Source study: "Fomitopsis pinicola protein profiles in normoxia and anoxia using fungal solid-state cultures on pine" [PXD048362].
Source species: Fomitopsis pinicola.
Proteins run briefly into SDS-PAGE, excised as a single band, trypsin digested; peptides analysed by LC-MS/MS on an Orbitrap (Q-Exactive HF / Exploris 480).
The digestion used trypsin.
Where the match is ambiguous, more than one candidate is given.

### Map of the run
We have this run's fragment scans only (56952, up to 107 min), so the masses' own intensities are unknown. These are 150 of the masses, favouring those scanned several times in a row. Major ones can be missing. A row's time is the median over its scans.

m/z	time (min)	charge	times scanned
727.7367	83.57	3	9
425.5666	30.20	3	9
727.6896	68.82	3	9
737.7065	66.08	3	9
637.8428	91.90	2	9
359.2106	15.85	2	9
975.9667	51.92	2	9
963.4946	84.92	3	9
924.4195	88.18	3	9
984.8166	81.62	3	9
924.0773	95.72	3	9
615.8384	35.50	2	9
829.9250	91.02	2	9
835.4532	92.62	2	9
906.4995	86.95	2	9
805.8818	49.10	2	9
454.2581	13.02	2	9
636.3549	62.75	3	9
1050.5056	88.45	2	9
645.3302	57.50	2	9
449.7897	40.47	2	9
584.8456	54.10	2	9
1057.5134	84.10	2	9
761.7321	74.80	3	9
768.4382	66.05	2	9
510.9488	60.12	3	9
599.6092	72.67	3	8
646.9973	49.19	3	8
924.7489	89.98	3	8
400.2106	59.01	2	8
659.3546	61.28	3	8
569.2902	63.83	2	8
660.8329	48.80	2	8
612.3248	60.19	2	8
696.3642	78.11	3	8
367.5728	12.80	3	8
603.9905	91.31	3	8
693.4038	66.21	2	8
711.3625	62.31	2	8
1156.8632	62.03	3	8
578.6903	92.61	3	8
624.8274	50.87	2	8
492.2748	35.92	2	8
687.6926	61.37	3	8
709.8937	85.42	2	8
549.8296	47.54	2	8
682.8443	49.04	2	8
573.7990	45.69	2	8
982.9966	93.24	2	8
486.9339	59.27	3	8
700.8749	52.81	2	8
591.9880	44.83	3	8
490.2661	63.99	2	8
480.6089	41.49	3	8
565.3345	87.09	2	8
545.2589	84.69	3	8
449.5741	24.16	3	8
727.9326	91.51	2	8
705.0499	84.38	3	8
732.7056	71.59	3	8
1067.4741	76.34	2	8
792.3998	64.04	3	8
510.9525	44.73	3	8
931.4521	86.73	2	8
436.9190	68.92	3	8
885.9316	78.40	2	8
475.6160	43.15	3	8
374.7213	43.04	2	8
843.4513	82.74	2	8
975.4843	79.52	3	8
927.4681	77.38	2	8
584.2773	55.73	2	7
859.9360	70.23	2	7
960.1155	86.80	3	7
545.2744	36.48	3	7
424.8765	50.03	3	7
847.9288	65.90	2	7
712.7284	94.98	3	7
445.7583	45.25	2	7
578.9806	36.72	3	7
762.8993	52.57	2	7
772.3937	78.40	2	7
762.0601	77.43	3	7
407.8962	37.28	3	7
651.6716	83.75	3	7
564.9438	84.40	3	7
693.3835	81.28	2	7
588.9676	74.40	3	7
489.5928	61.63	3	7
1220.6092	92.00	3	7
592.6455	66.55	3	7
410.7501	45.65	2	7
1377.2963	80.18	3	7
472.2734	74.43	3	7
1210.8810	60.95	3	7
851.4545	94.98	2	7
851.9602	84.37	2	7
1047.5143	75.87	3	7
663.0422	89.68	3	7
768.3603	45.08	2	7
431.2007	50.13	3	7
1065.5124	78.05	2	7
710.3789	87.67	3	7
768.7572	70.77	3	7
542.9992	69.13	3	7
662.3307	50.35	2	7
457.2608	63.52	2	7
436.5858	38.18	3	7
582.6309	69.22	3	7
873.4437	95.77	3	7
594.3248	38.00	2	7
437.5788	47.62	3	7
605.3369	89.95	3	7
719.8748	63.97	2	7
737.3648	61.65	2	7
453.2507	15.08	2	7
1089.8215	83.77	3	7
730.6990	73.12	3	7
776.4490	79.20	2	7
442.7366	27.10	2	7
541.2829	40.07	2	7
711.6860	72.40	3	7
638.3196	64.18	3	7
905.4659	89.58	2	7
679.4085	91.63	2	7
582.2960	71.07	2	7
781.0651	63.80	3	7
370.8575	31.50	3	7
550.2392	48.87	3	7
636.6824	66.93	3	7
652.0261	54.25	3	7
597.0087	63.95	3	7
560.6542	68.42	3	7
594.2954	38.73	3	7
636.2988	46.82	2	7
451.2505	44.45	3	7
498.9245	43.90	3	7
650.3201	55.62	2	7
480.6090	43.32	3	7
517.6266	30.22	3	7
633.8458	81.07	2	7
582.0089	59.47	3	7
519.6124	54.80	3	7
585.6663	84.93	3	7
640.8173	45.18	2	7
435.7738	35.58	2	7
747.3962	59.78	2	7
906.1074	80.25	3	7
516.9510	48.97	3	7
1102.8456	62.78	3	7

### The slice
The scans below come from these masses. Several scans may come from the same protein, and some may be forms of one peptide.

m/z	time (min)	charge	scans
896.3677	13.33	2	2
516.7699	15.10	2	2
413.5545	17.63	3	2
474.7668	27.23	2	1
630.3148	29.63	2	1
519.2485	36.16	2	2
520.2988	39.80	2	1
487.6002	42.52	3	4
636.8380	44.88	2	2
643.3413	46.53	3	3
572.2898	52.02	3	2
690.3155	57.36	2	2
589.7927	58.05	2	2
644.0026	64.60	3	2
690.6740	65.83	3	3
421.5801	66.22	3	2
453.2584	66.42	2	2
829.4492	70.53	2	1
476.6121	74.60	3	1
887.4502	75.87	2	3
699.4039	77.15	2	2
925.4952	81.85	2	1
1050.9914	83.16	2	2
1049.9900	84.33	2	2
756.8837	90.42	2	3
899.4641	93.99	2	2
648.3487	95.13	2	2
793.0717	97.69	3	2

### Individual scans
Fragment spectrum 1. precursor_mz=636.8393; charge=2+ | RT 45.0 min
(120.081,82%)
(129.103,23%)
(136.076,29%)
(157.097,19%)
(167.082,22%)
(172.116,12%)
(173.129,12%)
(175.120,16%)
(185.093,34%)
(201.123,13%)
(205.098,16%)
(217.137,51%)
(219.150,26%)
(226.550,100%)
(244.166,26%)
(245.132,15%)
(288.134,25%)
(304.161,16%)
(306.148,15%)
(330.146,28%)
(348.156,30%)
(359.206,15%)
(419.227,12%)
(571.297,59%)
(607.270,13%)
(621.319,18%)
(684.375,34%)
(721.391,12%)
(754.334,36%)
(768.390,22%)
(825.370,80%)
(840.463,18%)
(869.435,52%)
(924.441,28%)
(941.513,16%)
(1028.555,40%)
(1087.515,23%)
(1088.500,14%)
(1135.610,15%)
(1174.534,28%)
Top candidate: MLSTGVLGPNAGR (confidence 0.99)
Marked peaks: 571.297 y6+; 217.137 a2+; 1028.555 y11+; 684.375 y7+; 840.463 y9+; 941.513 y10+; 175.120 y1+; 245.132 b2+

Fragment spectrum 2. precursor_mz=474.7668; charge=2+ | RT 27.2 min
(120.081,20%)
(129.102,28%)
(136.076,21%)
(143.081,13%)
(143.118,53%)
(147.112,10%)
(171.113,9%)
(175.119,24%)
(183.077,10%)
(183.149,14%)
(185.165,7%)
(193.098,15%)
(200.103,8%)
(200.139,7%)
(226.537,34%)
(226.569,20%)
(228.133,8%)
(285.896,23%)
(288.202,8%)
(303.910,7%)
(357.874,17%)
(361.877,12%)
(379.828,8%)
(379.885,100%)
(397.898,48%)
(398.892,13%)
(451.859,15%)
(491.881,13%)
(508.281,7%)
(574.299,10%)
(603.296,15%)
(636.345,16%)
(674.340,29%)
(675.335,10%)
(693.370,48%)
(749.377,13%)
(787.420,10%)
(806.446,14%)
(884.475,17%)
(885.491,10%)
Top candidate: AALGGAYVAR (confidence 0.99)
Marked peaks: 693.370 y7+; 175.119 y1+; 136.076 immonium Y; 636.345 y6+; 806.446 y8+; 143.081 b2+; 508.281 y4+

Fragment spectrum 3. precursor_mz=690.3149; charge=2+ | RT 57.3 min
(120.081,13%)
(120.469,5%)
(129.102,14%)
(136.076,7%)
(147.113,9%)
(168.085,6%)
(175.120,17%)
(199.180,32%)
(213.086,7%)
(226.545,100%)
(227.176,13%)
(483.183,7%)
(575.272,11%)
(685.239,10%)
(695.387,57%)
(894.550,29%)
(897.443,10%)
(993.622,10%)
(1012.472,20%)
Top candidate: [Acetyl]-TSHDSDPFYLR (confidence 0.99)
Marked peaks: 695.387 y5+; 1012.472 y8+; 175.120 y1+; 120.081 immonium F; 575.272 y9++; 897.443 y7+; 685.239 b6+; 136.076 immonium Y; 483.183 b4+; 213.086 b2-H2O+

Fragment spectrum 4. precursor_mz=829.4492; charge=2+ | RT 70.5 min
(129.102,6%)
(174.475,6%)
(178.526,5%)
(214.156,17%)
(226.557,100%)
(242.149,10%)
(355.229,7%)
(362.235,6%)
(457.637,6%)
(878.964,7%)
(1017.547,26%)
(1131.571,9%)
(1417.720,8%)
Top candidate: QILATNPALEAFGNAK (confidence 0.90)
Marked peaks: 1017.547 y10+; 214.156 a2+; 242.149 b2+; 1131.571 y11+; 355.229 b3+; 129.102 y1-H2O+

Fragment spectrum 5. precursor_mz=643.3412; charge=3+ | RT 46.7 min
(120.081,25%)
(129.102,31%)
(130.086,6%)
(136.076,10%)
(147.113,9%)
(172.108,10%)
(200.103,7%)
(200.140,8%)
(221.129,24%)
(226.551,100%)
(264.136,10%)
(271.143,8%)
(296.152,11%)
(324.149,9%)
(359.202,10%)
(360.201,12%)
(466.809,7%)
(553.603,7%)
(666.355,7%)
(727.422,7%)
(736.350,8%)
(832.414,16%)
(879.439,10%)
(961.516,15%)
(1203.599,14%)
Top candidate: QAAVNIKEELGNSGADLAK (confidence 0.90)
Marked peaks: 129.102 y1-H2O+; 832.414 y9+; 1203.599 y12+; 172.108 a2+; 147.113 y1+; 271.143 b3+; 200.140 y2-H2O+; 666.355 y13++; 200.103 b2+; 130.086 y1-NH3+

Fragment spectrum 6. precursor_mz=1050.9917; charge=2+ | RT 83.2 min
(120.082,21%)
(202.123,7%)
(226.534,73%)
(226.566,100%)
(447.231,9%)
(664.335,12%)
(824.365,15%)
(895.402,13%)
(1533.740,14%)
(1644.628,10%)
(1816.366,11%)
Top candidate: LGFEGITC[Carbamidomethyl]NTLAC[Carbamidomethyl]GPFESK (confidence 0.60)
Marked peaks: 120.082 immonium F; 824.365 y7+; 895.402 y8+; 664.335 y6+; 447.231 b4+

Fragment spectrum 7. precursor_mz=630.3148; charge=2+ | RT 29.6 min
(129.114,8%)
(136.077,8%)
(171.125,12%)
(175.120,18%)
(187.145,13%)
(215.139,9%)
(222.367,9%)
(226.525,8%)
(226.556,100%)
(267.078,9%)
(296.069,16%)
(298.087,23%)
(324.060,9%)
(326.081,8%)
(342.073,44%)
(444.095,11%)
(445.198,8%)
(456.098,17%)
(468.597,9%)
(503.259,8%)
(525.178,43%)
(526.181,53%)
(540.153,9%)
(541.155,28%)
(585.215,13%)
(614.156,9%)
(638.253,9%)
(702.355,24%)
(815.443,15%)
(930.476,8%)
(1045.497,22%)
Top candidate: LTDDLAQQAER (confidence 0.99)
Marked peaks: 702.355 y6+; 1045.497 y9+; 175.120 y1+; 815.443 y7+; 187.145 a2+; 215.139 b2+; 129.114 immonium R; 445.198 b4+; 930.476 y8+; 503.259 y4+

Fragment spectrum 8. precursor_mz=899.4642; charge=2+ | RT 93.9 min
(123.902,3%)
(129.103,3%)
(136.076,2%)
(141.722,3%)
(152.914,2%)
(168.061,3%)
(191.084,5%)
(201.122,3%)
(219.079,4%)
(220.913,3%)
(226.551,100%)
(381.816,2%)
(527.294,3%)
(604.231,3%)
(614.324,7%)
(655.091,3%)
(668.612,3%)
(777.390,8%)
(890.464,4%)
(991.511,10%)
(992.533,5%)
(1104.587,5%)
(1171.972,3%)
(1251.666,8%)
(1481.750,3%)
Top candidate: SMVTQFLTLYSPSAPR (confidence 0.99)
Marked peaks: 991.511 y9+; 1251.666 y11+; 777.390 y7+; 614.324 y6+; 1104.587 y10+; 191.084 a2+; 890.464 y8+; 219.079 b2+; 527.294 y5+; 136.076 immonium Y

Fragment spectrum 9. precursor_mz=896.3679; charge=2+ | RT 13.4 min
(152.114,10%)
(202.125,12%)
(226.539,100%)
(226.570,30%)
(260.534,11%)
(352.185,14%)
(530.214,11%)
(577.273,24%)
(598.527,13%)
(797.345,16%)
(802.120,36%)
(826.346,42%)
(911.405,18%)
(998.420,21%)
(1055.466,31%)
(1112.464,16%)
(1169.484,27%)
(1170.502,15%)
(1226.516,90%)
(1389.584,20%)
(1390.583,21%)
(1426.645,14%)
Top candidate: no confident match

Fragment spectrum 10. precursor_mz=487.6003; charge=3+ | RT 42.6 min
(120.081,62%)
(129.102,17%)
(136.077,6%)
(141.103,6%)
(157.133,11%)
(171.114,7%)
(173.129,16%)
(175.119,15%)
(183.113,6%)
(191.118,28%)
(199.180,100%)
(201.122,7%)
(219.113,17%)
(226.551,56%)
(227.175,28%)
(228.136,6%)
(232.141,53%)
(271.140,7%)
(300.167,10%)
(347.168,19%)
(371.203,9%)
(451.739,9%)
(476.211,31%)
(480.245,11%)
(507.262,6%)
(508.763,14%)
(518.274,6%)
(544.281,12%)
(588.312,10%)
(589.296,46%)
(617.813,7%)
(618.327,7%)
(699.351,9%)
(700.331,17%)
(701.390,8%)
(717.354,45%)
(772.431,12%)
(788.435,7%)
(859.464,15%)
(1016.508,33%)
Top candidate: not identified

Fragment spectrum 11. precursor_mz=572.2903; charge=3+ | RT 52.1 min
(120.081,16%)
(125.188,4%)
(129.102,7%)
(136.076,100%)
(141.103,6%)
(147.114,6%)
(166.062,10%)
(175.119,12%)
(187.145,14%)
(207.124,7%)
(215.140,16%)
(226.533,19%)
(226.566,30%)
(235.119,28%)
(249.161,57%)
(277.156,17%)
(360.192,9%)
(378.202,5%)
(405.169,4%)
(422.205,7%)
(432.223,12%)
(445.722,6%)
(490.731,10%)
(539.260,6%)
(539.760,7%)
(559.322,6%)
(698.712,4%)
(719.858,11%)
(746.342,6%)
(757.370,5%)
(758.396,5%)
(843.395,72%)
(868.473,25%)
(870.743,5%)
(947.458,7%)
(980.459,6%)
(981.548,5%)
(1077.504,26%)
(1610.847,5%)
Top candidate: LYTLFPHPAQDAGER (confidence 0.99)
Marked peaks: 136.076 immonium Y; 843.395 y8+; 249.161 a2+; 235.119 internal-PH; 1077.504 y10+; 277.156 b2+; 120.081 immonium F; 215.140 internal-TL; 187.145 internal-TL-CO; 432.223 y4+; 175.119 y1+; 719.858 y13++; 490.731 y9++; 360.192 b3-H2O+; 539.760 y10++ 13C; 422.205 y8++; 207.124 internal-PH-CO; 539.260 y10++; 746.342 y7+; 980.459 y9+; 378.202 b3+

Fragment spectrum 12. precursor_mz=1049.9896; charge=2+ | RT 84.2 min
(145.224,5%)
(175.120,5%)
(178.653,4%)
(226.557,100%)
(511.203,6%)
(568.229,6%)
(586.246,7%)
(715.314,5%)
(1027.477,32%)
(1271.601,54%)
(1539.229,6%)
Top candidate: ELGGDGGELPFPGSATFYER (confidence 0.60)
Marked peaks: 1271.601 y11+; 1027.477 y9+; 586.246 b7+; 568.229 b7-H2O+; 175.120 y1+

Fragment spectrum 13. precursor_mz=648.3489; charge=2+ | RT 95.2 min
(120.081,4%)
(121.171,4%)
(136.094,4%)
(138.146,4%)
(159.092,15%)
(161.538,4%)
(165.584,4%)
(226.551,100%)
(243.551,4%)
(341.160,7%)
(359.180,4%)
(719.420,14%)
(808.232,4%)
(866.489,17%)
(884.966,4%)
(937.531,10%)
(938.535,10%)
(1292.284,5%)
Top candidate: ATWAFAGFVLGR (confidence 0.90)
Marked peaks: 866.489 y8+; 159.092 immonium W; 719.420 y7+; 938.535 y9+ 13C; 937.531 y9+; 341.160 b3-H2O+; 120.081 immonium F

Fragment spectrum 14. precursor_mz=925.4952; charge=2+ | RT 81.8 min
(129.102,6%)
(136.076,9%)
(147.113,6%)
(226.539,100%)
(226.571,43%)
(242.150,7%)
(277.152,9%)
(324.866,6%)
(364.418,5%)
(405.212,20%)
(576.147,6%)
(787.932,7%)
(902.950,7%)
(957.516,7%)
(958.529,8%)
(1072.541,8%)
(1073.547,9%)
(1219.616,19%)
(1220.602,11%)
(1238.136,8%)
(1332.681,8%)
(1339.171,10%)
Top candidate: YIQILFDGQQEIVGAR (confidence 0.90)
Marked peaks: 405.212 b3+; 1219.616 y11+; 136.076 immonium Y; 277.152 b2+; 1073.547 y10+ 13C; 1072.541 y10+; 1332.681 y12+; 957.516 y9+

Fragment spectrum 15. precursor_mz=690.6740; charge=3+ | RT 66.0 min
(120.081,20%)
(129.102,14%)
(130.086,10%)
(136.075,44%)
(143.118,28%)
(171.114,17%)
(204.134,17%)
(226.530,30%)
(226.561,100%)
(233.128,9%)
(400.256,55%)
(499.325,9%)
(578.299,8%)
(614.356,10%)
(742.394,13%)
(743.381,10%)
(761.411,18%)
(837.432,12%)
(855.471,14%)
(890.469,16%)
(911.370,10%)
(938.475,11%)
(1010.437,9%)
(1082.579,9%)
Top candidate: VAPYDKYDEVEFDVPVGK (confidence 0.90)
Marked peaks: 400.256 y4+; 136.075 immonium Y; 143.118 a2+; 120.081 immonium F; 761.411 y7+; 171.114 b2+; 204.134 y2+; 890.469 y8+; 129.102 y1-H2O+; 614.356 y6+; 130.086 y1-NH3+; 499.325 y5+

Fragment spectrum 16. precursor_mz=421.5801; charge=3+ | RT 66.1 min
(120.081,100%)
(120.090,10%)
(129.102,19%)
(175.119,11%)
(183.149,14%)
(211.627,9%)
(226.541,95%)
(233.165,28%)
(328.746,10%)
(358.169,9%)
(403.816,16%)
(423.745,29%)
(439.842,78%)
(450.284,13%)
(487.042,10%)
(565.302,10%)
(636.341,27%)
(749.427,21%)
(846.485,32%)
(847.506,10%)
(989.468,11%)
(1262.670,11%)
Top candidate: FLGVPLADFKR (confidence 0.99)
Marked peaks: 120.081 immonium F; 846.485 y7+; 423.745 y7++; 233.165 a2+; 636.341 y5+; 749.427 y6+; 450.284 y3+; 175.119 y1+; 565.302 y4+

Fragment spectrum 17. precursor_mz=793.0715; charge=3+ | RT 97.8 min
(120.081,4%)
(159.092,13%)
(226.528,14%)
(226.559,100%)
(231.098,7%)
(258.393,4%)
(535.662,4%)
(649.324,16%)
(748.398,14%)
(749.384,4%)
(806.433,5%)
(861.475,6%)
Top candidate: TEVTSLVQDAASGAWLVGTGGTTR (confidence 0.60)
Marked peaks: 649.324 y7+; 748.398 y8+; 159.092 immonium W; 231.098 b2+; 861.475 y9+

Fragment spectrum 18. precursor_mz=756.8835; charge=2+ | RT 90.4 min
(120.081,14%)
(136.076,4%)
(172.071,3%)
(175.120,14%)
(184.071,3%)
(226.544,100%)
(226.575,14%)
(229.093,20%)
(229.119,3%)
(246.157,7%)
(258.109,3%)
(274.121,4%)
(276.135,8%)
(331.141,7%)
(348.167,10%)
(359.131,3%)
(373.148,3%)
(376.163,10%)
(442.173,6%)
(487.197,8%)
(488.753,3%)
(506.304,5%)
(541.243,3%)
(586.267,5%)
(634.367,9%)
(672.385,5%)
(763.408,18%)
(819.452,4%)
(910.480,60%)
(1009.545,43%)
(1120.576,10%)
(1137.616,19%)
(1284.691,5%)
Top candidate: GGNFQVFEQFLAR (confidence 0.99)
Marked peaks: 910.480 y7+; 1009.545 y8+; 229.093 b3+; 1137.616 y9+; 763.408 y6+; 120.081 immonium F; 175.120 y1+; 376.163 b4+; 348.167 a4+; 1120.576 y9-NH3+; 634.367 y5+; 487.197 b5-NH3+; 276.135 internal-FQ; 246.157 y2+; 1284.691 y10+; 506.304 y4+; 586.267 b6-NH3+; 172.071 internal-GN; 359.131 b4-NH3+; 258.109 internal-EQ

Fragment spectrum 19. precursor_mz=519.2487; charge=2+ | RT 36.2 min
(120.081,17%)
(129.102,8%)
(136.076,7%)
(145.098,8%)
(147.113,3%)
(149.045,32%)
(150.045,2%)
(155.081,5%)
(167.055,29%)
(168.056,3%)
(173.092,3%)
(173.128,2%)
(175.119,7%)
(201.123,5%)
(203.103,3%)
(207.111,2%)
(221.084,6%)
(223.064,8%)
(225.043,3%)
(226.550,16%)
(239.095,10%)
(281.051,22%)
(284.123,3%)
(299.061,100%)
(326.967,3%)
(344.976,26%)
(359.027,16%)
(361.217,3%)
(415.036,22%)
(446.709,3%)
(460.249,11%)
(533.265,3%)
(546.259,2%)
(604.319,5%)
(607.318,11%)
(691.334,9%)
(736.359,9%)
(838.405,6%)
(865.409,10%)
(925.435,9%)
Top candidate: ATEEFGLDR (confidence 0.99)
Marked peaks: 120.081 immonium F; 460.249 y4+; 607.318 y5+; 865.409 y7+; 736.359 y6+; 145.098 a2+; 175.119 y1+; 155.081 b2-H2O+; 284.123 b3-H2O+; 173.092 b2+

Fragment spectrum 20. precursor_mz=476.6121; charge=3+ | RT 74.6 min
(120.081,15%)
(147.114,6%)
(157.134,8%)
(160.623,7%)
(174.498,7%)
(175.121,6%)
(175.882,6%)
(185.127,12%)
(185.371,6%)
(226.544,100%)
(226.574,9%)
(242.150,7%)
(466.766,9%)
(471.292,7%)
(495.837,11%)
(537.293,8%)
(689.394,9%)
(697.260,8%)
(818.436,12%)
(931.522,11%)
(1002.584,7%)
Top candidate: AGILAALESLRGEK (confidence 0.90)
Marked peaks: 818.436 y7+; 931.522 y8+; 689.394 y6+; 242.150 b3+; 147.114 y1+

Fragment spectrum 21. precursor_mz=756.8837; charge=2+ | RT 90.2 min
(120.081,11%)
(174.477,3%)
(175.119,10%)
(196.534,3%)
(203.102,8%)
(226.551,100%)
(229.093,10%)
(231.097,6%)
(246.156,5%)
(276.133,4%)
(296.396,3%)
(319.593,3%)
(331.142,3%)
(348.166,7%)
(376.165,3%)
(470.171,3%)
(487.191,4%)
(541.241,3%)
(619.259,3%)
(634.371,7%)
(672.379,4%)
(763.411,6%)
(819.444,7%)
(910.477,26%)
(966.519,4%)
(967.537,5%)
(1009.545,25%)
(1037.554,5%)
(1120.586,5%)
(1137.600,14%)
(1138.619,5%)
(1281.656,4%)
Same precursor as scan 18 and at about the same time. Recurring here: scan 18's b4+, y1+, y2+, y5+, y6+, y7+, y8+ and y9+.
Top candidate: GGNFQVFEQFLAR (confidence 0.99)
Marked peaks: 910.477 y7+; 1009.545 y8+; 1137.600 y9+; 120.081 immonium F; 175.119 y1+; 229.093 b3+; 348.166 a4+; 634.371 y5+; 763.411 y6+; 246.156 y2+; 1120.586 y9-NH3+; 487.191 b5-NH3+; 276.133 internal-FQ; 376.165 b4+

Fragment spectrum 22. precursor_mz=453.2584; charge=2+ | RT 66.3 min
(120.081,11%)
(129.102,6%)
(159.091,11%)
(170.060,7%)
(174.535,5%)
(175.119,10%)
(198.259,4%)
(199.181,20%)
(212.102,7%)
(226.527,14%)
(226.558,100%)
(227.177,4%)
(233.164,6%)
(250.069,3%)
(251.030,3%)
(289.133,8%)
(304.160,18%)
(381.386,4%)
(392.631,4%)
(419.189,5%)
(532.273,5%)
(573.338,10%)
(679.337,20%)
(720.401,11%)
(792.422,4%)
Top candidate: LLFLDER (confidence 0.99)
Marked peaks: 199.181 a2+; 679.337 y5+; 304.160 y2+; 120.081 immonium F; 175.119 y1+; 419.189 y3+; 532.273 y4+; 792.422 y6+; 227.177 b2+

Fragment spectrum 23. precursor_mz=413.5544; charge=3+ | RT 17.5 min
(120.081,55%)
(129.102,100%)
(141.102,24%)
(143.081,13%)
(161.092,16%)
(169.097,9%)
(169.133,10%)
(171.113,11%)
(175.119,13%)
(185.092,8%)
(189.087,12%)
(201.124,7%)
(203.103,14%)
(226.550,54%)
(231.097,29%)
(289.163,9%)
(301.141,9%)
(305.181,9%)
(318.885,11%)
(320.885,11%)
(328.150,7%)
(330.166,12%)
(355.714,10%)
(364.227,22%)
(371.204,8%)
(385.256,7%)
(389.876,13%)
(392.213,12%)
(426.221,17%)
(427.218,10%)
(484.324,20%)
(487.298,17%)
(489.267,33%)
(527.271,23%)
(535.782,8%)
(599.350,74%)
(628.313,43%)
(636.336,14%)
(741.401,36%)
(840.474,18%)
Top candidate: APTEVLTTHNR (confidence 0.99)
Marked peaks: 628.313 y5+; 741.401 y6+; 141.102 a2+; 527.271 y4+; 840.474 y7+; 426.221 y3+; 175.119 y1+; 389.876 y10+++; 330.166 internal-TEV; 427.218 internal-PTEV; 289.163 y2+; 169.097 b2+; 371.204 y6++; 535.782 y9++; 328.150 internal-PTE
Another precursor seems to contribute: STFPSTGK (2+), giving 189.087 b2+; 305.181 y3+; 392.213 y4+; 489.267 y5+; 636.336 y6+

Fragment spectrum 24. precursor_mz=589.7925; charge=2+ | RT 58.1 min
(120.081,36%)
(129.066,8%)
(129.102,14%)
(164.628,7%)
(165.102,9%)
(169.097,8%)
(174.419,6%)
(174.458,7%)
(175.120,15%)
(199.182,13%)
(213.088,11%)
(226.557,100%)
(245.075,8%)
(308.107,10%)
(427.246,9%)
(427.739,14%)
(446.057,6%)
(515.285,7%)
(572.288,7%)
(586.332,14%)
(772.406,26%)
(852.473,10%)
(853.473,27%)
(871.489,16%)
Top candidate: FC[Carbamidomethyl]VWAATAPR (confidence 0.99)
Marked peaks: 120.081 immonium F; 853.473 y8-H2O+; 772.406 y7+; 871.489 y8+; 175.120 y1+; 586.332 y6+; 308.107 b2+; 427.246 y8-H2O++; 169.097 internal-AP; 515.285 y5+

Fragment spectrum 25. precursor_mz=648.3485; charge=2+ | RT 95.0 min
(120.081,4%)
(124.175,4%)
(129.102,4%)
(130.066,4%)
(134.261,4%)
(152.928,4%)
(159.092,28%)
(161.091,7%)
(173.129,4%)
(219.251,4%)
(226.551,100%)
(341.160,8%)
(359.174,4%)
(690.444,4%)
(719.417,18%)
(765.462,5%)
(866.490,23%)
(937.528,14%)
The same precursor as scan 13 and at about the same time. Shared peaks include that scan's y7+, y8+ and y9+.
Top candidate: ATWAFAGFVLGR (confidence 0.90)
Marked peaks: 159.092 immonium W; 866.490 y8+; 719.417 y7+; 937.528 y9+; 341.160 b3-H2O+; 359.174 b3+; 120.081 immonium F

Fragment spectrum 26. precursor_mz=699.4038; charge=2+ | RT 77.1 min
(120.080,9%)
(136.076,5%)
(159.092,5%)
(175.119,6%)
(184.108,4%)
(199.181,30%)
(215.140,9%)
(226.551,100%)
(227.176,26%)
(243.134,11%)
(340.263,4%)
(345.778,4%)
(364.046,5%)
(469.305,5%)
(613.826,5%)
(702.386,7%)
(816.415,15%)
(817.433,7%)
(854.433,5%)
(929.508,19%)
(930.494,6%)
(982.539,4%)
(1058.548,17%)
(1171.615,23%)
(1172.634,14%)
Top candidate: LILELNGEEVLR (confidence 0.99)
Marked peaks: 199.181 a2+; 227.176 b2+; 1171.615 y10+; 929.508 y8+; 1058.548 y9+; 816.415 y7+; 243.134 internal-LE; 215.140 internal-LE-CO; 702.386 y6+; 175.119 y1+; 469.305 b4+; 340.263 b3+

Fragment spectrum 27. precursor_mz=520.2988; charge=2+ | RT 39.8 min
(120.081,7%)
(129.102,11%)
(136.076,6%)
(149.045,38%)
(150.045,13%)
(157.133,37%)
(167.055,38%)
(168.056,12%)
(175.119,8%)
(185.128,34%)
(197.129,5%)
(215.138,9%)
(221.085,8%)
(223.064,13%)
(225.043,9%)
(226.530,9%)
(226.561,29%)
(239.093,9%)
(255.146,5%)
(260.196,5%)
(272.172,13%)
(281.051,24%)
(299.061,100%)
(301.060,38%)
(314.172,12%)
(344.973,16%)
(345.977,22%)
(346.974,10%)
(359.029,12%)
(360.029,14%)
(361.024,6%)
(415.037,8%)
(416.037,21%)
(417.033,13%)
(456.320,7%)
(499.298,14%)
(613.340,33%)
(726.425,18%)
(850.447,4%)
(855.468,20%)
Top candidate: ALEINGAVPR (confidence 0.99)
Marked peaks: 157.133 a2+; 185.128 b2+; 613.340 y6+; 855.468 y8+; 726.425 y7+; 499.298 y5+; 272.172 y2+; 314.172 b3+; 175.119 y1+; 255.146 y2-NH3+

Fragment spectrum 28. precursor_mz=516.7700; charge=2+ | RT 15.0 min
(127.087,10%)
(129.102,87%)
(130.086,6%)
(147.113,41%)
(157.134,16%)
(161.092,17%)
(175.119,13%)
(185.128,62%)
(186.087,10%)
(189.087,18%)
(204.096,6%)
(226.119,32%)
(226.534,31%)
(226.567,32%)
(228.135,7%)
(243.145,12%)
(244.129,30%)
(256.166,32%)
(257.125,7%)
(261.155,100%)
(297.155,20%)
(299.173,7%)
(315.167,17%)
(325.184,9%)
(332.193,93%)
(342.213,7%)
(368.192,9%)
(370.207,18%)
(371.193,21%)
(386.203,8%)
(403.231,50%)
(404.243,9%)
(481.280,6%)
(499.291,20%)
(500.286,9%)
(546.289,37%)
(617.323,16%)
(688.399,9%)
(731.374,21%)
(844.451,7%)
Top candidate: TSINAPGASSK (confidence 0.99)
Marked peaks: 129.102 y1-H2O+; 147.113 y1+; 546.289 y6+; 731.374 y8+; 189.087 b2+; 161.092 a2+; 617.323 y7+; 844.451 y9+; 130.086 y1-NH3+

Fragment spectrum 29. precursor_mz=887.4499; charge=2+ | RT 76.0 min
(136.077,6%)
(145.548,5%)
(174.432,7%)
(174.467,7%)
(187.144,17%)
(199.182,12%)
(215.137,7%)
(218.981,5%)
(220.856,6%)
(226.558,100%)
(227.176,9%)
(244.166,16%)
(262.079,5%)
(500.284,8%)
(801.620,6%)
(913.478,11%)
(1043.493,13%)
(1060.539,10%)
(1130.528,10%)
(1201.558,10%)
Top candidate: TIAGANWFQDAVAANPK (confidence 0.90)
Marked peaks: 187.144 a2+; 244.166 y2+; 913.478 y9+; 1060.539 y10+; 500.284 y5+; 215.137 b2+

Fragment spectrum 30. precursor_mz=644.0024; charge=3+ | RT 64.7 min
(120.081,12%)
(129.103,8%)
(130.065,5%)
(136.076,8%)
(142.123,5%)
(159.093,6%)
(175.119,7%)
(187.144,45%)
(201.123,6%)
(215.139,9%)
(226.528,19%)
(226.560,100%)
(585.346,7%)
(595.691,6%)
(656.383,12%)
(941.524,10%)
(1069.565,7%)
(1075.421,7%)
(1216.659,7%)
Against scan 29, this peptide measures about 156.10 Da heavier. The peaks in common include that scan's b2+. Moved by the same mass: that scan's y5+ to 656.383 (y6+ here), y9+ to 1069.565 (y10+ here).
Top candidate: TIAGANWFQDAVAANPKR (confidence 0.90)
Marked peaks: 187.144 a2+; 656.383 y6+; 120.081 immonium F; 941.524 y9+; 215.139 b2+; 1069.565 y10+; 175.119 y1+; 585.346 y5+; 159.093 immonium W

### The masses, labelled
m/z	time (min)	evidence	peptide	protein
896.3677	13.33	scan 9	unlabelled	-
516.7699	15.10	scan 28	TSINAPGASSK	Actin-like ATPase domain-containing protein (S8DL27)
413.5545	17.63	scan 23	APTEVLTTHNR	FAD/NAD-binding domain-containing protein (S8E134)
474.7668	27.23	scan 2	AALGGAYVAR	Actin-like ATPase domain-containing protein (S8DL27)
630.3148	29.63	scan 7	LTDDLAQQAER	Myosin 5 (S8DW45)
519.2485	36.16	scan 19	ATEEFGLDR	FAD/NAD-binding domain-containing protein (S8E134)
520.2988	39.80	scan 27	ALEINGAVPR	NAD-binding protein (S8FIU1)
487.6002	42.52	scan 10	unlabelled	-
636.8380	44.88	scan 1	MLSTGVLGPNAGR	Actin-like ATPase domain-containing protein (S8DL27)
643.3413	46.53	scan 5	QAAVNIKEELGNSGADLAK	Mnn4-regulates the mannosylphosphorylation (S8DLD5)
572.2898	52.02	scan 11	LYTLFPHPAQDAGER	Actin-like ATPase domain-containing protein (S8DL27)
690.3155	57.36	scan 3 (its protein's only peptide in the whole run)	[Acetyl]-TSHDSDPFYLR	Mago nashi (S8DSS6) (rests on one peptide)
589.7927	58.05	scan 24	FC[Carbamidomethyl]VWAATAPR	NAD-binding protein (S8FIU1)
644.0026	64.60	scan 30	TIAGANWFQDAVAANPKR	Mnn4-regulates the mannosylphosphorylation (S8DLD5)
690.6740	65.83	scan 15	VAPYDKYDEVEFDVPVGK	NADH-quinone oxidoreductase subunit D domain-containing protein (S8FQE8)
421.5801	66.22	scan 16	FLGVPLADFKR	Myosin 5 (S8DW45)
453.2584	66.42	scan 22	LLFLDER	Myosin 5 (S8DW45)
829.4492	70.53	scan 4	QILATNPALEAFGNAK	Myosin 5 (S8DW45)
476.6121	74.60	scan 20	AGILAALESLRGEK	Myosin 5 (S8DW45)
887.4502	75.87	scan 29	TIAGANWFQDAVAANPK	Mnn4-regulates the mannosylphosphorylation (S8DLD5)
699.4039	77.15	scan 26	LILELNGEEVLR	NADH-quinone oxidoreductase subunit D domain-containing protein (S8FQE8)
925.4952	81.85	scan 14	YIQILFDGQQEIVGAR	Myosin 5 (S8DW45)
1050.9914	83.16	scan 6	LGFEGITC[Carbamidomethyl]NTLAC[Carbamidomethyl]GPFESK (uncertain)	NAD-binding protein (S8DWL2), if the peptide is right
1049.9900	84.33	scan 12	ELGGDGGELPFPGSATFYER (uncertain)	NAD-binding protein (S8FIU1), if the peptide is right
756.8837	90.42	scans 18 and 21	GGNFQVFEQFLAR	FAD/NAD-binding domain-containing protein (S8E134)
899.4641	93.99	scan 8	SMVTQFLTLYSPSAPR	FAD/NAD-binding domain-containing protein (S8E134)
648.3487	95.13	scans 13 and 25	ATWAFAGFVLGR	NAD-binding protein (S8FIU1)
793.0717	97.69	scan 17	TEVTSLVQDAASGAWLVGTGGTTR (uncertain)	FAD/NAD-binding domain-containing protein (S8E134), if the peptide is right

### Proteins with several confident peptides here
- Scans 1, 2, 11 and 28: 4 peptides of Actin-like ATPase domain-containing protein (FOMPIDRAFT_1134789, S8DL27, Fomitopsis schrenkii). These scans cover residues 99-113, 218-230, 322-331 and 371-381 of its 542 residues.
- Scans 4, 7, 14, 16, 20 and 22: 6 peptides of Myosin 5 (FOMPIDRAFT_100965, S8DW45, Fomitopsis schrenkii). These scans cover residues 39-45, 212-227, 240-255, 382-392, 804-817 and 1071-1081 of its 1633 residues.
- Scans 5, 29 and 30: 3 peptides of Mnn4-regulates the mannosylphosphorylation (FOMPIDRAFT_131244, S8DLD5, Fomitopsis schrenkii). These scans cover residues 56-92 of its 341 residues.
- Scans 8, 18, 19, 21 and 23: 4 peptides of FAD/NAD-binding domain-containing protein (FOMPIDRAFT_153448, S8E134, Fomitopsis schrenkii). These scans cover residues 126-134, 188-203, 276-288 and 381-391 of its 538 residues. Scan 17 may belong here too.
- Scans 13, 24, 25 and 27: 3 peptides of NAD-binding protein (FOMPIDRAFT_153578, S8FIU1, Fomitopsis schrenkii). These scans cover residues 100-109, 232-241 and 349-360 of its 413 residues. Scan 12 may belong here too.
- Scans 15 and 26: 2 peptides of NADH-quinone oxidoreductase subunit D domain-containing protein (FOMPIDRAFT_1014731, S8FQE8, Fomitopsis schrenkii). These scans cover residues 102-113 and 310-327 of its 468 residues.